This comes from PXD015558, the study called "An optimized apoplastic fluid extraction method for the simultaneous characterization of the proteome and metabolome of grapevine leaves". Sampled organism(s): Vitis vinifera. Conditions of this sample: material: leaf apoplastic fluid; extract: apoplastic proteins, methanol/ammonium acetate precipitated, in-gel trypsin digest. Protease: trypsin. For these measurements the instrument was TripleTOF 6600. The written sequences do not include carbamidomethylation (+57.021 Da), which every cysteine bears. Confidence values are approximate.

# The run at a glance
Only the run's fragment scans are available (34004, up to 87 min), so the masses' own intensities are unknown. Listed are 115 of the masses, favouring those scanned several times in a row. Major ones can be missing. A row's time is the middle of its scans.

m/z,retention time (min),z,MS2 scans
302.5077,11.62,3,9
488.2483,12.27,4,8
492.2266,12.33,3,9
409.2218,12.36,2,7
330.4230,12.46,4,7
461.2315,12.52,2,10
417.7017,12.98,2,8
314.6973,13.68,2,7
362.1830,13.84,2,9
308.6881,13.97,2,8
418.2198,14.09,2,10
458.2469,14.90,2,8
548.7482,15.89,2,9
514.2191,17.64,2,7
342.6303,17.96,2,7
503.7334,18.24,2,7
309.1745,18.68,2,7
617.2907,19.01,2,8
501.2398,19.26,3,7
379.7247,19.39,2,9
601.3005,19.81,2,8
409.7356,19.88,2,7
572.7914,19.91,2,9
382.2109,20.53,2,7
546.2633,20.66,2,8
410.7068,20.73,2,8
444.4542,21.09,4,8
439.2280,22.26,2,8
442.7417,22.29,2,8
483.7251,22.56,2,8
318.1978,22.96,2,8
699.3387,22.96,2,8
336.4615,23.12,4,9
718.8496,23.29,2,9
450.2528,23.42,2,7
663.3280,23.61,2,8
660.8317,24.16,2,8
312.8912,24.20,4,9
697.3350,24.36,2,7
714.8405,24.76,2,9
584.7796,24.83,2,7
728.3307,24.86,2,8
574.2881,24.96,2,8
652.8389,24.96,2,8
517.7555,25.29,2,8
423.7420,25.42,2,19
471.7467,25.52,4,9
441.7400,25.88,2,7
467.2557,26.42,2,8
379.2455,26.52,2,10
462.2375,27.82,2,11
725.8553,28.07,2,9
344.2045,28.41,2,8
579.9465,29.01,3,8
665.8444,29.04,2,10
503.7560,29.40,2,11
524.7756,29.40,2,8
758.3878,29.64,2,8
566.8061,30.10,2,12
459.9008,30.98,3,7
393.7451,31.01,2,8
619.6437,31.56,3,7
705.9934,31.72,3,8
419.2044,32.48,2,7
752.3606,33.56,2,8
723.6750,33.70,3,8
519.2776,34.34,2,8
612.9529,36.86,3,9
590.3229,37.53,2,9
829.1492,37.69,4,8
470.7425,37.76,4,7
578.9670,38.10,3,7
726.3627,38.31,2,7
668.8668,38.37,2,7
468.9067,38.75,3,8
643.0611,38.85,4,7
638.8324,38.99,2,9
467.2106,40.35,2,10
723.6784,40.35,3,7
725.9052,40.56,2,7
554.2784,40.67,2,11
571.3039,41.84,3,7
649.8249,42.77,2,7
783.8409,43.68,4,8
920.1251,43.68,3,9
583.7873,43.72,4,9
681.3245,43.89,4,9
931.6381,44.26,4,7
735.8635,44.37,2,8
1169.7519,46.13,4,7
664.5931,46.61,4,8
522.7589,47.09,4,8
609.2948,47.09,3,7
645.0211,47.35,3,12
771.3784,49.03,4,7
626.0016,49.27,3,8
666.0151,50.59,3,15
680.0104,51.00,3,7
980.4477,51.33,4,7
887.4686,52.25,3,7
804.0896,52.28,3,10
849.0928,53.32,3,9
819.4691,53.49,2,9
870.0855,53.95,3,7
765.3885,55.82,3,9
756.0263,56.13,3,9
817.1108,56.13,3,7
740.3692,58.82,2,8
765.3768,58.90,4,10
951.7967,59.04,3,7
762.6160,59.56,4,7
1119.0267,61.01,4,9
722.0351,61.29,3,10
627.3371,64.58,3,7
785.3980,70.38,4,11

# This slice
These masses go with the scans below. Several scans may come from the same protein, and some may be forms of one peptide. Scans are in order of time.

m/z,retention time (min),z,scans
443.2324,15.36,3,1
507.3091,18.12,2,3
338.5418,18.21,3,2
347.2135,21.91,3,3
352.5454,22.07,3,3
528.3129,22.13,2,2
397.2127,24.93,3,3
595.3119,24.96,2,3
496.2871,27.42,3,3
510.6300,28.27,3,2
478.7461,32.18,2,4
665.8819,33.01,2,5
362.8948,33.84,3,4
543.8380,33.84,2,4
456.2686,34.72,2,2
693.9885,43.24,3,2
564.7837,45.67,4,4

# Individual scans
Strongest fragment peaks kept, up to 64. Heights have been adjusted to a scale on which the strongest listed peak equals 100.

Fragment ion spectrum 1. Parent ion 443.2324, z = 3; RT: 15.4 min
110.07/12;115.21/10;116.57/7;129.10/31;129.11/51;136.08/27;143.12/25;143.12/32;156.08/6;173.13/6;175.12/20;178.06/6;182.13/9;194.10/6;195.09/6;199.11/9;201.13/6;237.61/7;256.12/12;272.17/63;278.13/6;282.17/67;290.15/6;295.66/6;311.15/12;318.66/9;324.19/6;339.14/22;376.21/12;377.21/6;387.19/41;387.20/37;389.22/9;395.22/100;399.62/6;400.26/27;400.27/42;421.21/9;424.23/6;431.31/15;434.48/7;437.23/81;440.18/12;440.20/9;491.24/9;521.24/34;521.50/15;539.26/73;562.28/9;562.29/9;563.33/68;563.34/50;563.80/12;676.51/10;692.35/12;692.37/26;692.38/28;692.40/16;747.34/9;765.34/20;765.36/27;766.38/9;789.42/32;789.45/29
Matched peaks:
y1	175.12
y2	272.17
y3	400.26
y4	563.33
y4++	282.17
y5	692.37
y6	789.42
y6++	395.22
y9++	563.80
y9+++	376.21
y11+++	424.23
b4	339.14
b5	440.18
b6	539.26
b7++	318.66
b8	765.36
b6-H2O	521.24
b8-H2O	747.34
a4	311.15
p-H2O+++	437.23
int TV-CO	173.13
int GH	195.09
int TV	201.13
int YKP	389.22
int EYK	421.21
imm. H	110.07
imm. Y	136.08
Best hit: GSGHTVPEYKPR
Match probability: 99%

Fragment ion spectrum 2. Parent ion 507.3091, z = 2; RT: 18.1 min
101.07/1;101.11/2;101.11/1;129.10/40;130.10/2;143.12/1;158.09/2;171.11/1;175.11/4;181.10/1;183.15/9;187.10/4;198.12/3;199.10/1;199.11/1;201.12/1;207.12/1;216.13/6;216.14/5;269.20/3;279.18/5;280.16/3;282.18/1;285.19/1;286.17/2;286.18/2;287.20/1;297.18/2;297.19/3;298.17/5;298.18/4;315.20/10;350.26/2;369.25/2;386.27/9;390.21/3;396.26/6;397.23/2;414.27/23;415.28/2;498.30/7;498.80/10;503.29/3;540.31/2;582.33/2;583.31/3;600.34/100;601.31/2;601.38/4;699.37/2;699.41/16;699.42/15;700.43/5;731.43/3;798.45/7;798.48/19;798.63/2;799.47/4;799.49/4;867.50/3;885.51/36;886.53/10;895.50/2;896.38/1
Matched peaks:
y4	390.21
y5	503.29
y6	600.34
y7	699.42
y8	798.48
y9	885.51
b2	216.13
b3	315.20
b4	414.27
y1-NH3	158.09
y6-H2O	582.33
y6-NH3	583.31
y9-H2O	867.50
b2-H2O	198.12
b2-NH3	199.10
b3-H2O	297.19
b3-NH3	298.17
b4-H2O	396.26
b4-NH3	397.23
a1	101.11
a4	386.27
p-H2O++	498.30
p-NH3++	498.80
int SV	187.10
int PIA	282.18
int SVV	286.17
y7 13C	700.43
y8 13C	799.47
y8 13C	799.49
y9 13C	886.53
Best hit: KSVVPIASGR
Match probability: 99%

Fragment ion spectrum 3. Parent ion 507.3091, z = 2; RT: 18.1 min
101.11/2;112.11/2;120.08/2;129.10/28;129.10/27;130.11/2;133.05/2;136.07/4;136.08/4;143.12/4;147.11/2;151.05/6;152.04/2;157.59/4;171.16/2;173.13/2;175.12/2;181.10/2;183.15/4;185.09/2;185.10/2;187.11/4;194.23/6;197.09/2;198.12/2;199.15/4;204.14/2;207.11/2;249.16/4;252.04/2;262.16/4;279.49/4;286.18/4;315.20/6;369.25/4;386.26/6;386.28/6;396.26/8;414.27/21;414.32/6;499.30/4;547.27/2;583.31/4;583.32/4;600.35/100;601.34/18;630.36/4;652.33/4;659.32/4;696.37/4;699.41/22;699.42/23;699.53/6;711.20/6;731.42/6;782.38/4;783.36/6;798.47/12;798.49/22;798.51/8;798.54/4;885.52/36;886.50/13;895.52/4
The same precursor as scan 2 and at about the same time. The peaks in common include scan 2's b3, b4, y6, y7, y8 and y9.
Matched peaks:
y1	175.12
y6	600.35
y7	699.41
y8	798.49
y9	885.52
b3	315.20
b4	414.27
y6-NH3	583.32
b2-H2O	198.12
b4-H2O	396.26
a1	101.11
a4	386.28
int SVV	286.18
y6 13C	601.34
Best hit: KSVVPIASGR
Match probability: 99%

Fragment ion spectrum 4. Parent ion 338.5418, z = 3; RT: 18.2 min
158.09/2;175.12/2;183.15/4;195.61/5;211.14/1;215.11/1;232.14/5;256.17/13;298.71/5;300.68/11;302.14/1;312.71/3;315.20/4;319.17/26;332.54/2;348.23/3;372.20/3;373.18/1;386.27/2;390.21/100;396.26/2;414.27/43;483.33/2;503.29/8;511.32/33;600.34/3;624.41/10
The same neutral mass as scan 2, in a different charge state and at about the same time. Shared peaks include that scan's b3, b4, y4, y5 and y6.
Matched peaks:
y1	175.12
y2	232.14
y3	319.17
y4	390.21
y4++	195.61
y5	503.29
y6	600.34
y6++	300.68
b3	315.20
b4	414.27
b5	511.32
b5++	256.17
b6	624.41
b6++	312.71
b7++	348.23
y1-NH3	158.09
y2-NH3	215.11
y3-NH3	302.14
y4-H2O	372.20
y4-NH3	373.18
b4-H2O	396.26
a4	386.27
a5	483.33
p-H2O+++	332.54
int PI-CO	183.15
int PI	211.14
Best hit: KSVVPIASGR
Match probability: 99%

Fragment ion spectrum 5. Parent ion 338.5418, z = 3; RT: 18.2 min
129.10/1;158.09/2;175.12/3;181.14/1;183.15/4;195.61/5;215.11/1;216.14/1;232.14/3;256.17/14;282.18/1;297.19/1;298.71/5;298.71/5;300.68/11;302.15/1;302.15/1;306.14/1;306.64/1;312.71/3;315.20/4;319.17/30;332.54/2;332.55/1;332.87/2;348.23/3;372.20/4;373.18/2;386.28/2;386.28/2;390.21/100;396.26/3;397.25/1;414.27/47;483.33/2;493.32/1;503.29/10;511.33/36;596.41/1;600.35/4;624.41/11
Same precursor as scan 4 and at about the same time. Shared peaks include that scan's y1, y2, y3, y4, y4++, y5, y6 and y6++.
Matched peaks:
y1	175.12
y2	232.14
y3	319.17
y4	390.21
y4++	195.61
y5	503.29
y6	600.35
y6++	300.68
b2	216.14
b3	315.20
b4	414.27
b5	511.33
b5++	256.17
b6	624.41
b6++	312.71
b7++	348.23
y1-NH3	158.09
y2-NH3	215.11
y3-NH3	302.15
y4-H2O	372.20
y4-NH3	373.18
b3-H2O	297.19
b4-H2O	396.26
b4-NH3	397.25
b5-H2O	493.32
a4	386.28
a5	483.33
a6	596.41
p-H2O+++	332.54
p-NH3+++	332.87
int PIA	282.18
Best hit: KSVVPIASGR
Match probability: 99%

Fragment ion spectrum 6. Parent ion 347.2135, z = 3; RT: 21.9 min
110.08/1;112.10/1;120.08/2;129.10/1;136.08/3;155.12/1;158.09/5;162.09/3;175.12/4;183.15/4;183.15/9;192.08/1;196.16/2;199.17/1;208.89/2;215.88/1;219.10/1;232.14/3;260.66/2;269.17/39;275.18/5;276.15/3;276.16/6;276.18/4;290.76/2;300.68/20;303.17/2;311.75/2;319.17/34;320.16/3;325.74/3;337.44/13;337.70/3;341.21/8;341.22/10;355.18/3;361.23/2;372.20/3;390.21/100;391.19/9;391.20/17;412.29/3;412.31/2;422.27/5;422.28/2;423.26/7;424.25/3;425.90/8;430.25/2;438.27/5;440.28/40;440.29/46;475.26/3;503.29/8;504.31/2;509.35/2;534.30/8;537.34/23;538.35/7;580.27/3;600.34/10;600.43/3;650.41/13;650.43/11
Compared with scan 2, the neutral mass is about 26.02 Da heavier. Recurring here: that scan's y4, y5 and y6. Moved by the same mass: scan 2's b3 to 341.22, b4 to 440.29.
Matched peaks:
y1	175.12
y2	232.14
y3	319.17
y4	390.21
y5	503.29
y6	600.34
y6++	300.68
b1	155.12
b3	341.22
b4	440.29
b5	537.34
b5++	269.17
b6	650.43
b7++	361.23
y1-NH3	158.09
y4-H2O	372.20
b4-H2O	422.28
b4-NH3	423.26
b5-NH3++	260.66
b9-H2O++	424.25
a4	412.29
a5	509.35
p-H2O+++	341.21
b5 13C	538.35
Best hit: (+26.02)-KSVVPIASGR
Match probability: 80%
Also possible: another sequence or form - 20%

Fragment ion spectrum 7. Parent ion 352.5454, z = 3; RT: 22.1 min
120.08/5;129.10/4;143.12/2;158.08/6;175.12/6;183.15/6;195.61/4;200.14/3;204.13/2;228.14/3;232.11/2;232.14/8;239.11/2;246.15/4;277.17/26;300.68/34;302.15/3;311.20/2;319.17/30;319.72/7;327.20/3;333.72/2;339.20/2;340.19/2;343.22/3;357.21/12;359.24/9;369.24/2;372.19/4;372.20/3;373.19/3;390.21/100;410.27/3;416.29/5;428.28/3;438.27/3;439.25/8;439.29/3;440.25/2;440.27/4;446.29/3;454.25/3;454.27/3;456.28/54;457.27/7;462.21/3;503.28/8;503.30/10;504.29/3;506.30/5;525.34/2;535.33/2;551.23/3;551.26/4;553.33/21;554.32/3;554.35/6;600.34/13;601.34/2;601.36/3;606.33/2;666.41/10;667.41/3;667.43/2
Relative to scan 2, this peptide measures about 42.01 Da heavier. Recurring here: scan 2's y4, y5 and y6. Shifted by that mass: scan 2's b3 to 357.21, b4 to 456.28.
Matched peaks:
y1	175.12
y2	232.14
y3	319.17
y4	390.21
y4++	195.61
y5	503.30
y6	600.34
y6++	300.68
b3	357.21
b4	456.28
b5	553.33
b5++	277.17
b6	666.41
y3-NH3	302.15
y4-H2O	372.19
y4-NH3	373.19
b3-H2O	339.20
b3-NH3	340.19
b4-H2O	438.27
b4-NH3	439.25
b5-H2O	535.33
a1	143.12
a4	428.28
a5	525.34
y5 13C	504.29
y6 13C	601.34
b6 13C	667.41
b6 13C	667.43
Best hit: (+42.01)-KSVVPIASGR
Match probability: 80%
Also possible: another sequence or form - 20%

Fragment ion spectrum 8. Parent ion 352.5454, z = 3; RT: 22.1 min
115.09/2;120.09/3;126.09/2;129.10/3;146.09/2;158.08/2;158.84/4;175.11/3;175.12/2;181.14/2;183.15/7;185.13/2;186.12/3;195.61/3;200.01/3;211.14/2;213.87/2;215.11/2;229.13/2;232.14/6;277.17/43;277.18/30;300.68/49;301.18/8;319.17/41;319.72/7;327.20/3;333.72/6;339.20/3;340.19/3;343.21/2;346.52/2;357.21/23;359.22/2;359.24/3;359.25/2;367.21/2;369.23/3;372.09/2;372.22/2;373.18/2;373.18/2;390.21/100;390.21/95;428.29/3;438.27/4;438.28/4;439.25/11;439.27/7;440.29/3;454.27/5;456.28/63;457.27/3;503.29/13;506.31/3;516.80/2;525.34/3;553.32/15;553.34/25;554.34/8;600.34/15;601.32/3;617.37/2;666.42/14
Compared with scan 2, this peptide measures about 42.01 Da heavier. Shared peaks include scan 2's y4, y5 and y6. Shifted by that mass: scan 2's b3 to 357.21, b4 to 456.28.
Matched peaks:
y1	175.12
y2	232.14
y3	319.17
y4	390.21
y4++	195.61
y5	503.29
y6	600.34
y6++	300.68
b3	357.21
b4	456.28
b5	553.34
b5++	277.17
b6	666.42
b6++	333.72
b7++	369.23
y2-NH3	215.11
y4-NH3	373.18
b3-H2O	339.20
b3-NH3	340.19
b4-H2O	438.27
b4-NH3	439.25
a4	428.29
a5	525.34
int PI-CO	183.15
int IA	185.13
int PI	211.14
y6++ 13C	301.18
b5 13C	554.34
Best hit: (+42.01)-KSVVPIASGR
Match probability: 70%
Also possible: another sequence or form - 30%

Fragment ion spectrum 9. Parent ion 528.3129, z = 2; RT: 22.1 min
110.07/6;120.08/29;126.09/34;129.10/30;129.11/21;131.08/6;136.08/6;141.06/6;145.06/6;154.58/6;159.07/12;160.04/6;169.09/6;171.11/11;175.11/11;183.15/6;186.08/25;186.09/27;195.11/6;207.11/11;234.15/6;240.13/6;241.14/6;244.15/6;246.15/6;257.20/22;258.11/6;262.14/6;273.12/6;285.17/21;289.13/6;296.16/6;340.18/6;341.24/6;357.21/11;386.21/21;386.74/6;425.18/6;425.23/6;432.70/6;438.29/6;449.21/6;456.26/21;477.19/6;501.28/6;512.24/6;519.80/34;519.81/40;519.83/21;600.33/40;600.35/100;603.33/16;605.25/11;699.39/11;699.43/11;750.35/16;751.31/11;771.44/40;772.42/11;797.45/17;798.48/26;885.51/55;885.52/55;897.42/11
Relative to scan 2, this peptide measures about 42.01 Da heavier. Recurring here: scan 2's y6, y7, y8 and y9. Moved by the same mass: that scan's b3 to 357.21, b4 to 456.26.
Matched peaks:
y1	175.11
y6	600.35
y7	699.43
y8	798.48
y9	885.51
b1	171.11
b3	357.21
b4	456.26
b2-H2O	240.13
b3-NH3	340.18
b4-H2O	438.29
p-NH3++	519.80
Best hit: (+42.01)-KSVVPIASGR
Match probability: 90%

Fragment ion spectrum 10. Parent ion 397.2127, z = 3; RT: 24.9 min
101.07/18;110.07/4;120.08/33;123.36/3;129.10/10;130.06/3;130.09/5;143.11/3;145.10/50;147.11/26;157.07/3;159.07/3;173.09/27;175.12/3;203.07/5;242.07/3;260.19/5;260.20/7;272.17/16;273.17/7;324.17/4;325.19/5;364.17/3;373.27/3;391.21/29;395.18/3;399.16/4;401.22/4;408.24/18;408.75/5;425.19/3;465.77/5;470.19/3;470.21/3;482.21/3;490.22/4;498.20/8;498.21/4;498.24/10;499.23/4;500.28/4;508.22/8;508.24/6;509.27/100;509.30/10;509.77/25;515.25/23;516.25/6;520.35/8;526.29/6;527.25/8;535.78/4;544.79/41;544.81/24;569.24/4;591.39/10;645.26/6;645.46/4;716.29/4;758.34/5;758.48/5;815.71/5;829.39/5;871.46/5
Matched peaks:
y1	147.11
y2	260.19
y3	373.27
y4	520.35
y5	591.39
y7++	408.24
y8++	465.77
y9++	509.27
y10++	544.79
b2	173.09
y1-NH3	130.09
y9-H2O++	500.28
y10-H2O++	535.78
a2	145.10
p-H2O+++	391.21
int AS	159.07
imm. H	110.07
imm. F	120.08
Best hit: TASDSHAFILK
Match probability: 99%

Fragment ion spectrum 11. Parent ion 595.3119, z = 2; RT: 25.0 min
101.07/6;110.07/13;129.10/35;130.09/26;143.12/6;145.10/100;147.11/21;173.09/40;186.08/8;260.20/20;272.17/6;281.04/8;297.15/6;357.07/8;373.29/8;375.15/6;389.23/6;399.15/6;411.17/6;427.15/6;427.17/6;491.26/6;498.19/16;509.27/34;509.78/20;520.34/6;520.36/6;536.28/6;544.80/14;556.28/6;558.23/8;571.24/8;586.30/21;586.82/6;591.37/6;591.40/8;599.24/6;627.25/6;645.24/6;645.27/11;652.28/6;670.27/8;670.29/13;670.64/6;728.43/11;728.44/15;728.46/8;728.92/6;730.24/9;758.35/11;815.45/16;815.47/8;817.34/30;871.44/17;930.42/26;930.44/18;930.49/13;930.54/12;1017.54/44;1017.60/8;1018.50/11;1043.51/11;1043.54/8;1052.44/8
Same neutral mass as scan 10, in a different charge state and at about the same time. Shared peaks include that scan's b2, y1, y2, y5, y9++ and y10++.
Matched peaks:
y1	147.11
y2	260.20
y3	373.29
y4	520.34
y5	591.40
y6	728.44
y7	815.47
y8	930.49
y9	1017.54
y9++	509.27
y10++	544.80
b2	173.09
b4	375.15
b6	599.24
b7	670.29
b8	817.34
b9	930.44
b10	1043.51
y1-H2O	129.10
y1-NH3	130.09
y10-NH3++	536.28
b7-H2O	652.28
a2	145.10
a6	571.24
p-H2O++	586.30
p-NH3++	586.82
int DSHA	411.17
int SDSH	427.15
imm. H	110.07
Best hit: TASDSHAFILK
Match probability: 99%

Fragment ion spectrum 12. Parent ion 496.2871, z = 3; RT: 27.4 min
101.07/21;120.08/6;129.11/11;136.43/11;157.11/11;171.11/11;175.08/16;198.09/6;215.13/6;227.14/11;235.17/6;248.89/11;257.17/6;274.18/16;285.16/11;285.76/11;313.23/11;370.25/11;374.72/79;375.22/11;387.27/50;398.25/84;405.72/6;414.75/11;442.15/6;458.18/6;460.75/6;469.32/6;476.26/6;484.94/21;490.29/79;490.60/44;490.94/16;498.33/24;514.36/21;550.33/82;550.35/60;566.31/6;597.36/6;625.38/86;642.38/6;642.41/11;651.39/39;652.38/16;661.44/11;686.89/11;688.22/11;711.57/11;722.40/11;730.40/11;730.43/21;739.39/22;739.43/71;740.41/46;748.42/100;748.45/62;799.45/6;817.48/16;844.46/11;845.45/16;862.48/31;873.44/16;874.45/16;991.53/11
Matched peaks:
y2	274.18
y3	387.27
y4	550.33
y5	651.39
y6	748.42
y6++	374.72
y7	862.48
b2	285.16
b3	398.25
b5	625.38
b6	739.43
y1-H2O	157.11
y6-H2O	730.43
y7-H2O	844.46
y7-NH3	845.45
b6-NH3	722.40
b8-NH3++	460.75
a2	257.17
a3	370.25
p-H2O+++	490.29
p-NH3+++	490.60
imm. Q	101.07
p-NH3+++ 13C	490.94
Best hit: RQIVQNPTYIVR
Match probability: 99%

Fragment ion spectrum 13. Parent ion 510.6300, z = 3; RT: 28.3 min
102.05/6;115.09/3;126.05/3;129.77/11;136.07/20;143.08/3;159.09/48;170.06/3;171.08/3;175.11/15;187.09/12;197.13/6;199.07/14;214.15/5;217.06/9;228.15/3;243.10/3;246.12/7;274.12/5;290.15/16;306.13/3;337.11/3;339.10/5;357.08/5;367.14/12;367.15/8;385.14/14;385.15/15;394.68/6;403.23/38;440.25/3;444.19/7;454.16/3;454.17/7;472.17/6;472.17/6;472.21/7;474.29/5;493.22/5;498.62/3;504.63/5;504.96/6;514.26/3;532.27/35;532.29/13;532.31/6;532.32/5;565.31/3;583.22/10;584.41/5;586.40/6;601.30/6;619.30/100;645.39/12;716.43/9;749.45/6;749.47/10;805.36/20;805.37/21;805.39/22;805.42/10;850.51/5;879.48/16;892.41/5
Matched peaks:
y5	586.40
y6	749.47
y7	850.51
y8++	474.29
b5-H2O	565.31
a2	214.15
p-H2O+++	504.63
p-NH3+++	504.96
imm. Y	136.07
Best hit: QIVQNPTYIVRAK
Match probability: 80%
Also possible: another sequence or form - 20%

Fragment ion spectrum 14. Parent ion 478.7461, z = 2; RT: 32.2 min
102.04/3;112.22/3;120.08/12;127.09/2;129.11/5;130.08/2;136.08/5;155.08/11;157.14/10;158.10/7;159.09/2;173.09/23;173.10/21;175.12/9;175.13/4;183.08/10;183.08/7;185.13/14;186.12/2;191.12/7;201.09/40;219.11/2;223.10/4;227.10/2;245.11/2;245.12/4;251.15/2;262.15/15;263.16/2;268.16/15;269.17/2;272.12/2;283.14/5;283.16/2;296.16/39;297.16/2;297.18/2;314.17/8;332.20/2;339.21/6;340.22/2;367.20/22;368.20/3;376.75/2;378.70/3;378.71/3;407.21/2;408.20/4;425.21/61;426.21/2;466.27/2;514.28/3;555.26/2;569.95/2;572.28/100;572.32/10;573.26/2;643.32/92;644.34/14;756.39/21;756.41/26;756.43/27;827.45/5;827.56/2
Matched peaks:
y1	175.12
y2	262.15
y3	425.21
y4	572.28
y5	643.32
y6	756.41
y6++	378.71
y7	827.45
b2	201.09
b3	314.17
y1-NH3	158.10
y2-NH3	245.12
y3-H2O	407.21
y4-NH3	555.26
b2-H2O	183.08
b3-H2O	296.16
b4-H2O	367.20
a2	173.09
int AL-CO	157.14
int AL	185.13
int AF-CO	191.12
int AF	219.11
int LAF	332.20
imm. F	120.08
imm. R	129.11
imm. Y	136.08
b4-H2O 13C	368.20
Best hit: EALAFYSR
Match probability: 99%

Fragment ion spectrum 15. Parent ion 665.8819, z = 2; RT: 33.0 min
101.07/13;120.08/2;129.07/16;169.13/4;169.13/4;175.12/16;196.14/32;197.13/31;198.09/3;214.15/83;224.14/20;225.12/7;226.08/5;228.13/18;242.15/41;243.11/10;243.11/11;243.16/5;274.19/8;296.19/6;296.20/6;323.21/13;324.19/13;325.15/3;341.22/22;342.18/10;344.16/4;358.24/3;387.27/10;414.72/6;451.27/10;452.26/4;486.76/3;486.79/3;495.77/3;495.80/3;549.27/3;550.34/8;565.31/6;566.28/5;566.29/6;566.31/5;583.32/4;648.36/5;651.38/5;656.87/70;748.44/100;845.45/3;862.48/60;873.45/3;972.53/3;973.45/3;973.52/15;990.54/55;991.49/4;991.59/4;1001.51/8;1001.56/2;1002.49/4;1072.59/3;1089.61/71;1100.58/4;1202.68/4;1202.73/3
Against scan 12, the neutral mass is about 156.09 Da lighter. The peaks in common include scan 12's y2, y3, y4, y5, y6 and y7. Shifted by that mass: that scan's b3 to 242.15 (b2 here), b6 to 583.32 (b5 here).
Matched peaks:
y1	175.12
y2	274.19
y3	387.27
y4	550.34
y5	651.38
y6	748.44
y7	862.48
y8	990.54
y8++	495.77
y9	1089.61
y10	1202.68
b2	242.15
b3	341.22
b5	583.32
y7-NH3	845.45
y8-H2O	972.53
y8-NH3	973.52
y8-H2O++	486.76
y9-NH3	1072.59
b2-H2O	224.14
b2-NH3	225.12
b3-H2O	323.21
b3-NH3	324.19
b4-H2O	451.27
b4-NH3	452.26
b5-H2O	565.31
b5-NH3	566.29
a1	101.07
a2	214.15
p-H2O++	656.87
int VQ	228.13
int QN	243.11
int VQN	342.18
b2 13C	243.16
Best hit: QIVQNPTYIVR
Match probability: 99%

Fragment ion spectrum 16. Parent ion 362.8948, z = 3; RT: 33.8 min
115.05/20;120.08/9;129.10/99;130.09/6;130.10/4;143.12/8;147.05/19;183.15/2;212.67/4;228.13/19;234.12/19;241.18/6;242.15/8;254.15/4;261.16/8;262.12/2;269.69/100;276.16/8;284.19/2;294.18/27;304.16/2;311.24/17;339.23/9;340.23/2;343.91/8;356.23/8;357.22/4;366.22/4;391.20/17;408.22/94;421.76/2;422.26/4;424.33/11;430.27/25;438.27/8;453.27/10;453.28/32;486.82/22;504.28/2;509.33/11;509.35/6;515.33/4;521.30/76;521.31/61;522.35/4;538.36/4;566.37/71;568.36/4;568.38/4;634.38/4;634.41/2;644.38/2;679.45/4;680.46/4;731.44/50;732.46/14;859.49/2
Matched peaks:
y2	294.18
y3	408.22
y4	521.31
y4++	261.16
y5	634.38
y6	731.44
y6++	366.22
y7++	430.27
y8++	486.82
y9++	515.33
b2	115.05
b3	228.13
b4	356.23
b5	453.28
b6	566.37
b7	679.45
b7++	340.23
y1-H2O	129.10
y1-NH3	130.09
y3-NH3	391.20
y4-NH3	504.28
y7-NH3++	421.76
p-NH3+++	357.22
int NF-CO	234.12
int NF	262.12
int IKP	339.23
int PILN	438.27
imm. F	120.08
y1-H2O 13C	130.10
y6 13C	732.46
Best hit: GGIKPILNFK
Match probability: 99%

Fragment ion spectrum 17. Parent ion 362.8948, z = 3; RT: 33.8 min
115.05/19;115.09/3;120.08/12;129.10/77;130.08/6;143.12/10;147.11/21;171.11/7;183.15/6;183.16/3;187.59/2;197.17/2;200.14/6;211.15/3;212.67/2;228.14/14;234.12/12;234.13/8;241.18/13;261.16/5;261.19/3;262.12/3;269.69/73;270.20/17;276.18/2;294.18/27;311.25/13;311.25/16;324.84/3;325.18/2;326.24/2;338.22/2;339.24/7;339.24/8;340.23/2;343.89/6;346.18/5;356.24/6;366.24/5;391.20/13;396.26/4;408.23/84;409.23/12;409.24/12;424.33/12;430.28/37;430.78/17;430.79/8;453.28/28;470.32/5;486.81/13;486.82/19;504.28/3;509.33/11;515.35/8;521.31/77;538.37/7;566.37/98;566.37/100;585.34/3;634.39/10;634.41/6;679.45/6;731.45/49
Same precursor as scan 16 and at about the same time. Shared peaks include scan 16's y2, y3, y4, y4++, y5, y6, y7++ and y8++.
Matched peaks:
y1	147.11
y2	294.18
y3	408.23
y4	521.31
y4++	261.16
y5	634.39
y6	731.45
y7++	430.28
y8++	486.81
y9+++	343.89
b2	115.05
b3	228.14
b4	356.24
b5	453.28
b6	566.37
b7	679.45
b7++	340.23
y1-H2O	129.10
y1-NH3	130.08
y3-NH3	391.20
y4-NH3	504.28
b4-H2O	338.22
a3	200.14
a6	538.37
int GI-CO	143.12
int GI	171.11
int PI-CO	183.15
int PI	211.15
int NF-CO	234.12
int NF	262.12
int IKP	339.24
int GIKP	396.26
int PILNF	585.34
imm. F	120.08
y3 13C	409.23
y3 13C	409.24
y7++ 13C	430.78
y7++ 13C	430.79
Best hit: GGIKPILNFK
Match probability: 99%

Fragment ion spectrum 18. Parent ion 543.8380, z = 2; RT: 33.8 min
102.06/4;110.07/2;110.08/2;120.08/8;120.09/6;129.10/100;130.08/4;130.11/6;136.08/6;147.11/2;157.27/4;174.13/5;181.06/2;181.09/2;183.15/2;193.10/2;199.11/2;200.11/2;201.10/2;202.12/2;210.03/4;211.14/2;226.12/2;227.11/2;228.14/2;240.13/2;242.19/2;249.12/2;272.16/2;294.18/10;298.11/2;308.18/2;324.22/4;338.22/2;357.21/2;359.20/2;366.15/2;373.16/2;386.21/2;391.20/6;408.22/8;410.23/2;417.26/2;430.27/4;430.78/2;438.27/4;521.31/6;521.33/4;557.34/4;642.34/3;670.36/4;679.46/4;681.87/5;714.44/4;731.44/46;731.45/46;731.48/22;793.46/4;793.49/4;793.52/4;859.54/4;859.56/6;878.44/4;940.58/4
Same neutral mass as scan 16, at another charge and at about the same time. The peaks in common include scan 16's y2, y3, y4, y6 and y7++.
Matched peaks:
y1	147.11
y2	294.18
y3	408.22
y4	521.31
y6	731.45
y7	859.54
y7++	430.27
b3	228.14
b7	679.46
b8	793.49
b9	940.58
y1-H2O	129.10
y1-NH3	130.08
y3-NH3	391.20
y6-NH3	714.44
b4-H2O	338.22
int PILN	438.27
imm. F	120.08
y1-H2O 13C	130.11
Best hit: GGIKPILNFK
Match probability: 99%

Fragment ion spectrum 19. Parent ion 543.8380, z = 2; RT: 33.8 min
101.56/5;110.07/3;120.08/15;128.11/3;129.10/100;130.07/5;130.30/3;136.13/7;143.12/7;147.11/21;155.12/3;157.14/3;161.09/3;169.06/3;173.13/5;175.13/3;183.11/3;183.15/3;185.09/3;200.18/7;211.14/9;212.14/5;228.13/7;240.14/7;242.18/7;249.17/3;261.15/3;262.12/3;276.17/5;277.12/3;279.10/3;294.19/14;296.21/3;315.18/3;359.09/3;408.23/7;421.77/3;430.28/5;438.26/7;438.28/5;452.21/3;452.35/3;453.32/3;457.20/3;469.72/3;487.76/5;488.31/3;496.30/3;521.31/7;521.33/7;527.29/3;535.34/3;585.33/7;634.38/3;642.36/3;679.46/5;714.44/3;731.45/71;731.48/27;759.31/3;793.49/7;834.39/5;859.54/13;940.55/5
Same precursor as scan 18 and at about the same time. The peaks in common include that scan's b3, b7, b8, y1, y4, y6, y7 and y7++.
Matched peaks:
y1	147.11
y3	408.23
y4	521.31
y5	634.38
y6	731.45
y7	859.54
y7++	430.28
b3	228.13
b7	679.46
b8	793.49
b9	940.55
y1-H2O	129.10
y2-H2O	276.17
y6-NH3	714.44
y7-NH3++	421.77
p-NH3++	535.34
int PILN	438.26
int PILNF	585.33
imm. F	120.08
Best hit: GGIKPILNFK
Match probability: 99%

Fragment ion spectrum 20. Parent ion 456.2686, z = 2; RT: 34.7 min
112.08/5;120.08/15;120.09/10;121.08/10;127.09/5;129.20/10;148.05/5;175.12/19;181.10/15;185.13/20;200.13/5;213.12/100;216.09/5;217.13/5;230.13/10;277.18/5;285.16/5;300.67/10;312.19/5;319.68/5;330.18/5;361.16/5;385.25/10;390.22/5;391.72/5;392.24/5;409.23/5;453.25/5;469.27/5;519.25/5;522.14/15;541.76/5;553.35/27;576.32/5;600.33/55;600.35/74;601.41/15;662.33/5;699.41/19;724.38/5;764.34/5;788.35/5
Against scan 4, this peptide measures about 102.08 Da lighter. The peaks in common include that scan's y1, y4, y6 and y6++. Shifted by that mass: that scan's b3 to 213.12 (b2 here), b4 to 312.19 (b3 here), b5 to 409.23 (b4 here).
Matched peaks:
y1	175.12
y4	390.22
y6	600.35
y6++	300.67
y7	699.41
b2	213.12
b3	312.19
b4	409.23
a2	185.13
int ASG	216.09
imm. R-NH3	112.08
Best hit: (+26.02)-SVVPIASGR
Match probability: 80%
Also possible: another sequence or form - 20%

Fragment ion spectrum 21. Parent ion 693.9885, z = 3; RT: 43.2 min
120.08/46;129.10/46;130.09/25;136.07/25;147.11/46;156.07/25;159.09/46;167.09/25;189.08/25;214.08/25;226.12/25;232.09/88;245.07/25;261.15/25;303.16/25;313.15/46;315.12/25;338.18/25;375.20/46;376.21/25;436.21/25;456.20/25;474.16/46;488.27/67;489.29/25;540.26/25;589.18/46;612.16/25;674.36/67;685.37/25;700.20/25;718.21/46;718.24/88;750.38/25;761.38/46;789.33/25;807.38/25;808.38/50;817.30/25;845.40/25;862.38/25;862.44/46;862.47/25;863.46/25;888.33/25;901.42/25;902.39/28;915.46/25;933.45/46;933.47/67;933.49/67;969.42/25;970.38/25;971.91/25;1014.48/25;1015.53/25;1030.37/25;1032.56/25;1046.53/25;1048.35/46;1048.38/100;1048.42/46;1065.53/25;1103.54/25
Matched peaks:
y1	147.11
y2	261.15
y3	375.20
y4	488.27
y5	674.36
y6	761.38
y7	862.44
y8	933.49
y9	1032.56
b3	232.09
b10	1048.38
y1-H2O	129.10
y7-NH3	845.40
y8-H2O	915.46
y9-NH3	1015.53
b3-H2O	214.08
b4-H2O	313.15
b10-H2O	1030.37
int PCTD	474.16
imm. W	159.09
Best hit: SGSVPCTDDEVATSWLNNK
Match probability: 90%

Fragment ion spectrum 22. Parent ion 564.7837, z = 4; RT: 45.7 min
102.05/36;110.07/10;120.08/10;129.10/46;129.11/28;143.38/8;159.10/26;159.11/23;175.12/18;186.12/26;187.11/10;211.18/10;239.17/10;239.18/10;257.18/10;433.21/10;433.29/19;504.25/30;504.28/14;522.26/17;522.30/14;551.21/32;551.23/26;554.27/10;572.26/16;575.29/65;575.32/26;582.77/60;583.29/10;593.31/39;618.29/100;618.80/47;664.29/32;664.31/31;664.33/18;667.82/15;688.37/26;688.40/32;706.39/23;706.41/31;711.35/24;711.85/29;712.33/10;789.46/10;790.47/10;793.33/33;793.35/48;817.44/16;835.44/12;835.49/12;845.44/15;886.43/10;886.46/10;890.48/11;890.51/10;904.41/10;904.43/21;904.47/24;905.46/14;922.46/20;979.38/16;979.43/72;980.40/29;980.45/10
Matched peaks:
y1	175.12
y4	551.23
y5	664.31
y6	793.35
y7	979.43
y8++	554.27
y9++	582.77
y10++	618.29
y11++	667.82
y12++	711.35
b5	522.26
b6	593.31
b7	706.39
b8	835.44
b9	922.46
b12++	575.29
b4-H2O	433.21
b5-H2O	504.25
b7-H2O	688.37
b8-H2O	817.44
b9-H2O	904.47
a1	102.05
int SV-CO	159.11
int GK	186.12
int SV	187.11
imm. H	110.07
y10++ 13C	618.80
y12++ 13C	711.85
b9-H2O 13C	905.46
Best hit: EAIHAALESVAGKWELCTDR
Match probability: 99%

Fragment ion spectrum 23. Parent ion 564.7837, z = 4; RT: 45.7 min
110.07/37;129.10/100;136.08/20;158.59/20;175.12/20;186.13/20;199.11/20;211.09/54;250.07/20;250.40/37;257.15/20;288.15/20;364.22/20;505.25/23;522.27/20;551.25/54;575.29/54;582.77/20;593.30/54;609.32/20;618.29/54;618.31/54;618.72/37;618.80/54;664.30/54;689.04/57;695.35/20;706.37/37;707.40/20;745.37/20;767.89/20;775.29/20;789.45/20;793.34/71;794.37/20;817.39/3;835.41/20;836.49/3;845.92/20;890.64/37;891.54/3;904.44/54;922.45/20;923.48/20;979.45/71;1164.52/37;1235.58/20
Same precursor as scan 22 and at about the same time. The peaks in common include scan 22's b9, b12++, y1, y5, y6, y7, y9++ and y10++.
Matched peaks:
y1	175.12
y5	664.30
y6	793.34
y7	979.45
y9	1164.52
y9++	582.77
y10	1235.58
y10++	618.29
b5	522.27
b6	593.30
b7	706.37
b8	835.41
b9	922.45
b12++	575.29
b6-H2O++	288.15
b8-H2O	817.39
b9-H2O	904.44
int AGK	257.15
imm. H	110.07
Best hit: EAIHAALESVAGKWELCTDR
Match probability: 99%

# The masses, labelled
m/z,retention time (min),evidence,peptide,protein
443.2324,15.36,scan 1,GSGHTVPEYKPR,Carboxypeptidase (A0ABY9C8F7)
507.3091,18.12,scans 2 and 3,KSVVPIASGR,Peptidase A1 domain-containing protein (A0ABY9D3Q3)
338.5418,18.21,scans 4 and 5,KSVVPIASGR,Peptidase A1 domain-containing protein (A0ABY9D3Q3)
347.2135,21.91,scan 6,(+26.02)-KSVVPIASGR (uncertain),"Peptidase A1 domain-containing protein (A0ABY9D3Q3), if the peptide is right"
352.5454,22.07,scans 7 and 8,(+42.01)-KSVVPIASGR (uncertain),"Peptidase A1 domain-containing protein (A0ABY9D3Q3), if the peptide is right"
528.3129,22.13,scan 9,(+42.01)-KSVVPIASGR,Peptidase A1 domain-containing protein (A0ABY9D3Q3)
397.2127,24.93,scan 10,TASDSHAFILK,Carboxypeptidase (A0ABY9C8F7)
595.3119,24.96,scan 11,TASDSHAFILK,Carboxypeptidase (A0ABY9C8F7)
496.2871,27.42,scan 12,RQIVQNPTYIVR,Peptidase A1 domain-containing protein (A0ABY9D3Q3)
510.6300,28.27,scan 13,QIVQNPTYIVRAK (uncertain),"Peptidase A1 domain-containing protein (A0ABY9D3Q3), if the peptide is right"
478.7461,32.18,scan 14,EALAFYSR,Carboxypeptidase (A0ABY9C8F7)
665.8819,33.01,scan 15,QIVQNPTYIVR,Peptidase A1 domain-containing protein (A0ABY9D3Q3)
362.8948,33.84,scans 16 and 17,GGIKPILNFK,Carboxypeptidase (A0ABY9C8F7)
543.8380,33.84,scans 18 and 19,GGIKPILNFK,Carboxypeptidase (A0ABY9C8F7)
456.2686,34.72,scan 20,(+26.02)-SVVPIASGR (uncertain),"Peptidase A1 domain-containing protein (A0ABY9D3Q3), if the peptide is right"
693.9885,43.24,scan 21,SGSVPCTDDEVATSWLNNK,Carboxypeptidase (A0ABY9C8F7)
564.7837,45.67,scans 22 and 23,EAIHAALESVAGKWELCTDR,Carboxypeptidase (A0ABY9C8F7)

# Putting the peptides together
- Scans 1, 10, 11, 14, 16, 17, 18, 19, 21, 22 and 23: 6 peptides of Carboxypeptidase (VitviT2T_010461, A0ABY9C8F7). These scans cover residues 154-164, 202-211, 346-364, 368-387 and 469-488 of its 495 residues.
- Scans 2, 3, 4, 5, 9, 12 and 15: 3 peptides of Peptidase A1 domain-containing protein (VitviT2T_020228, A0ABY9D3Q3). These scans cover residues 84-104 of its 437 residues. Scans 6, 7, 8, 13 and 20 may belong here too.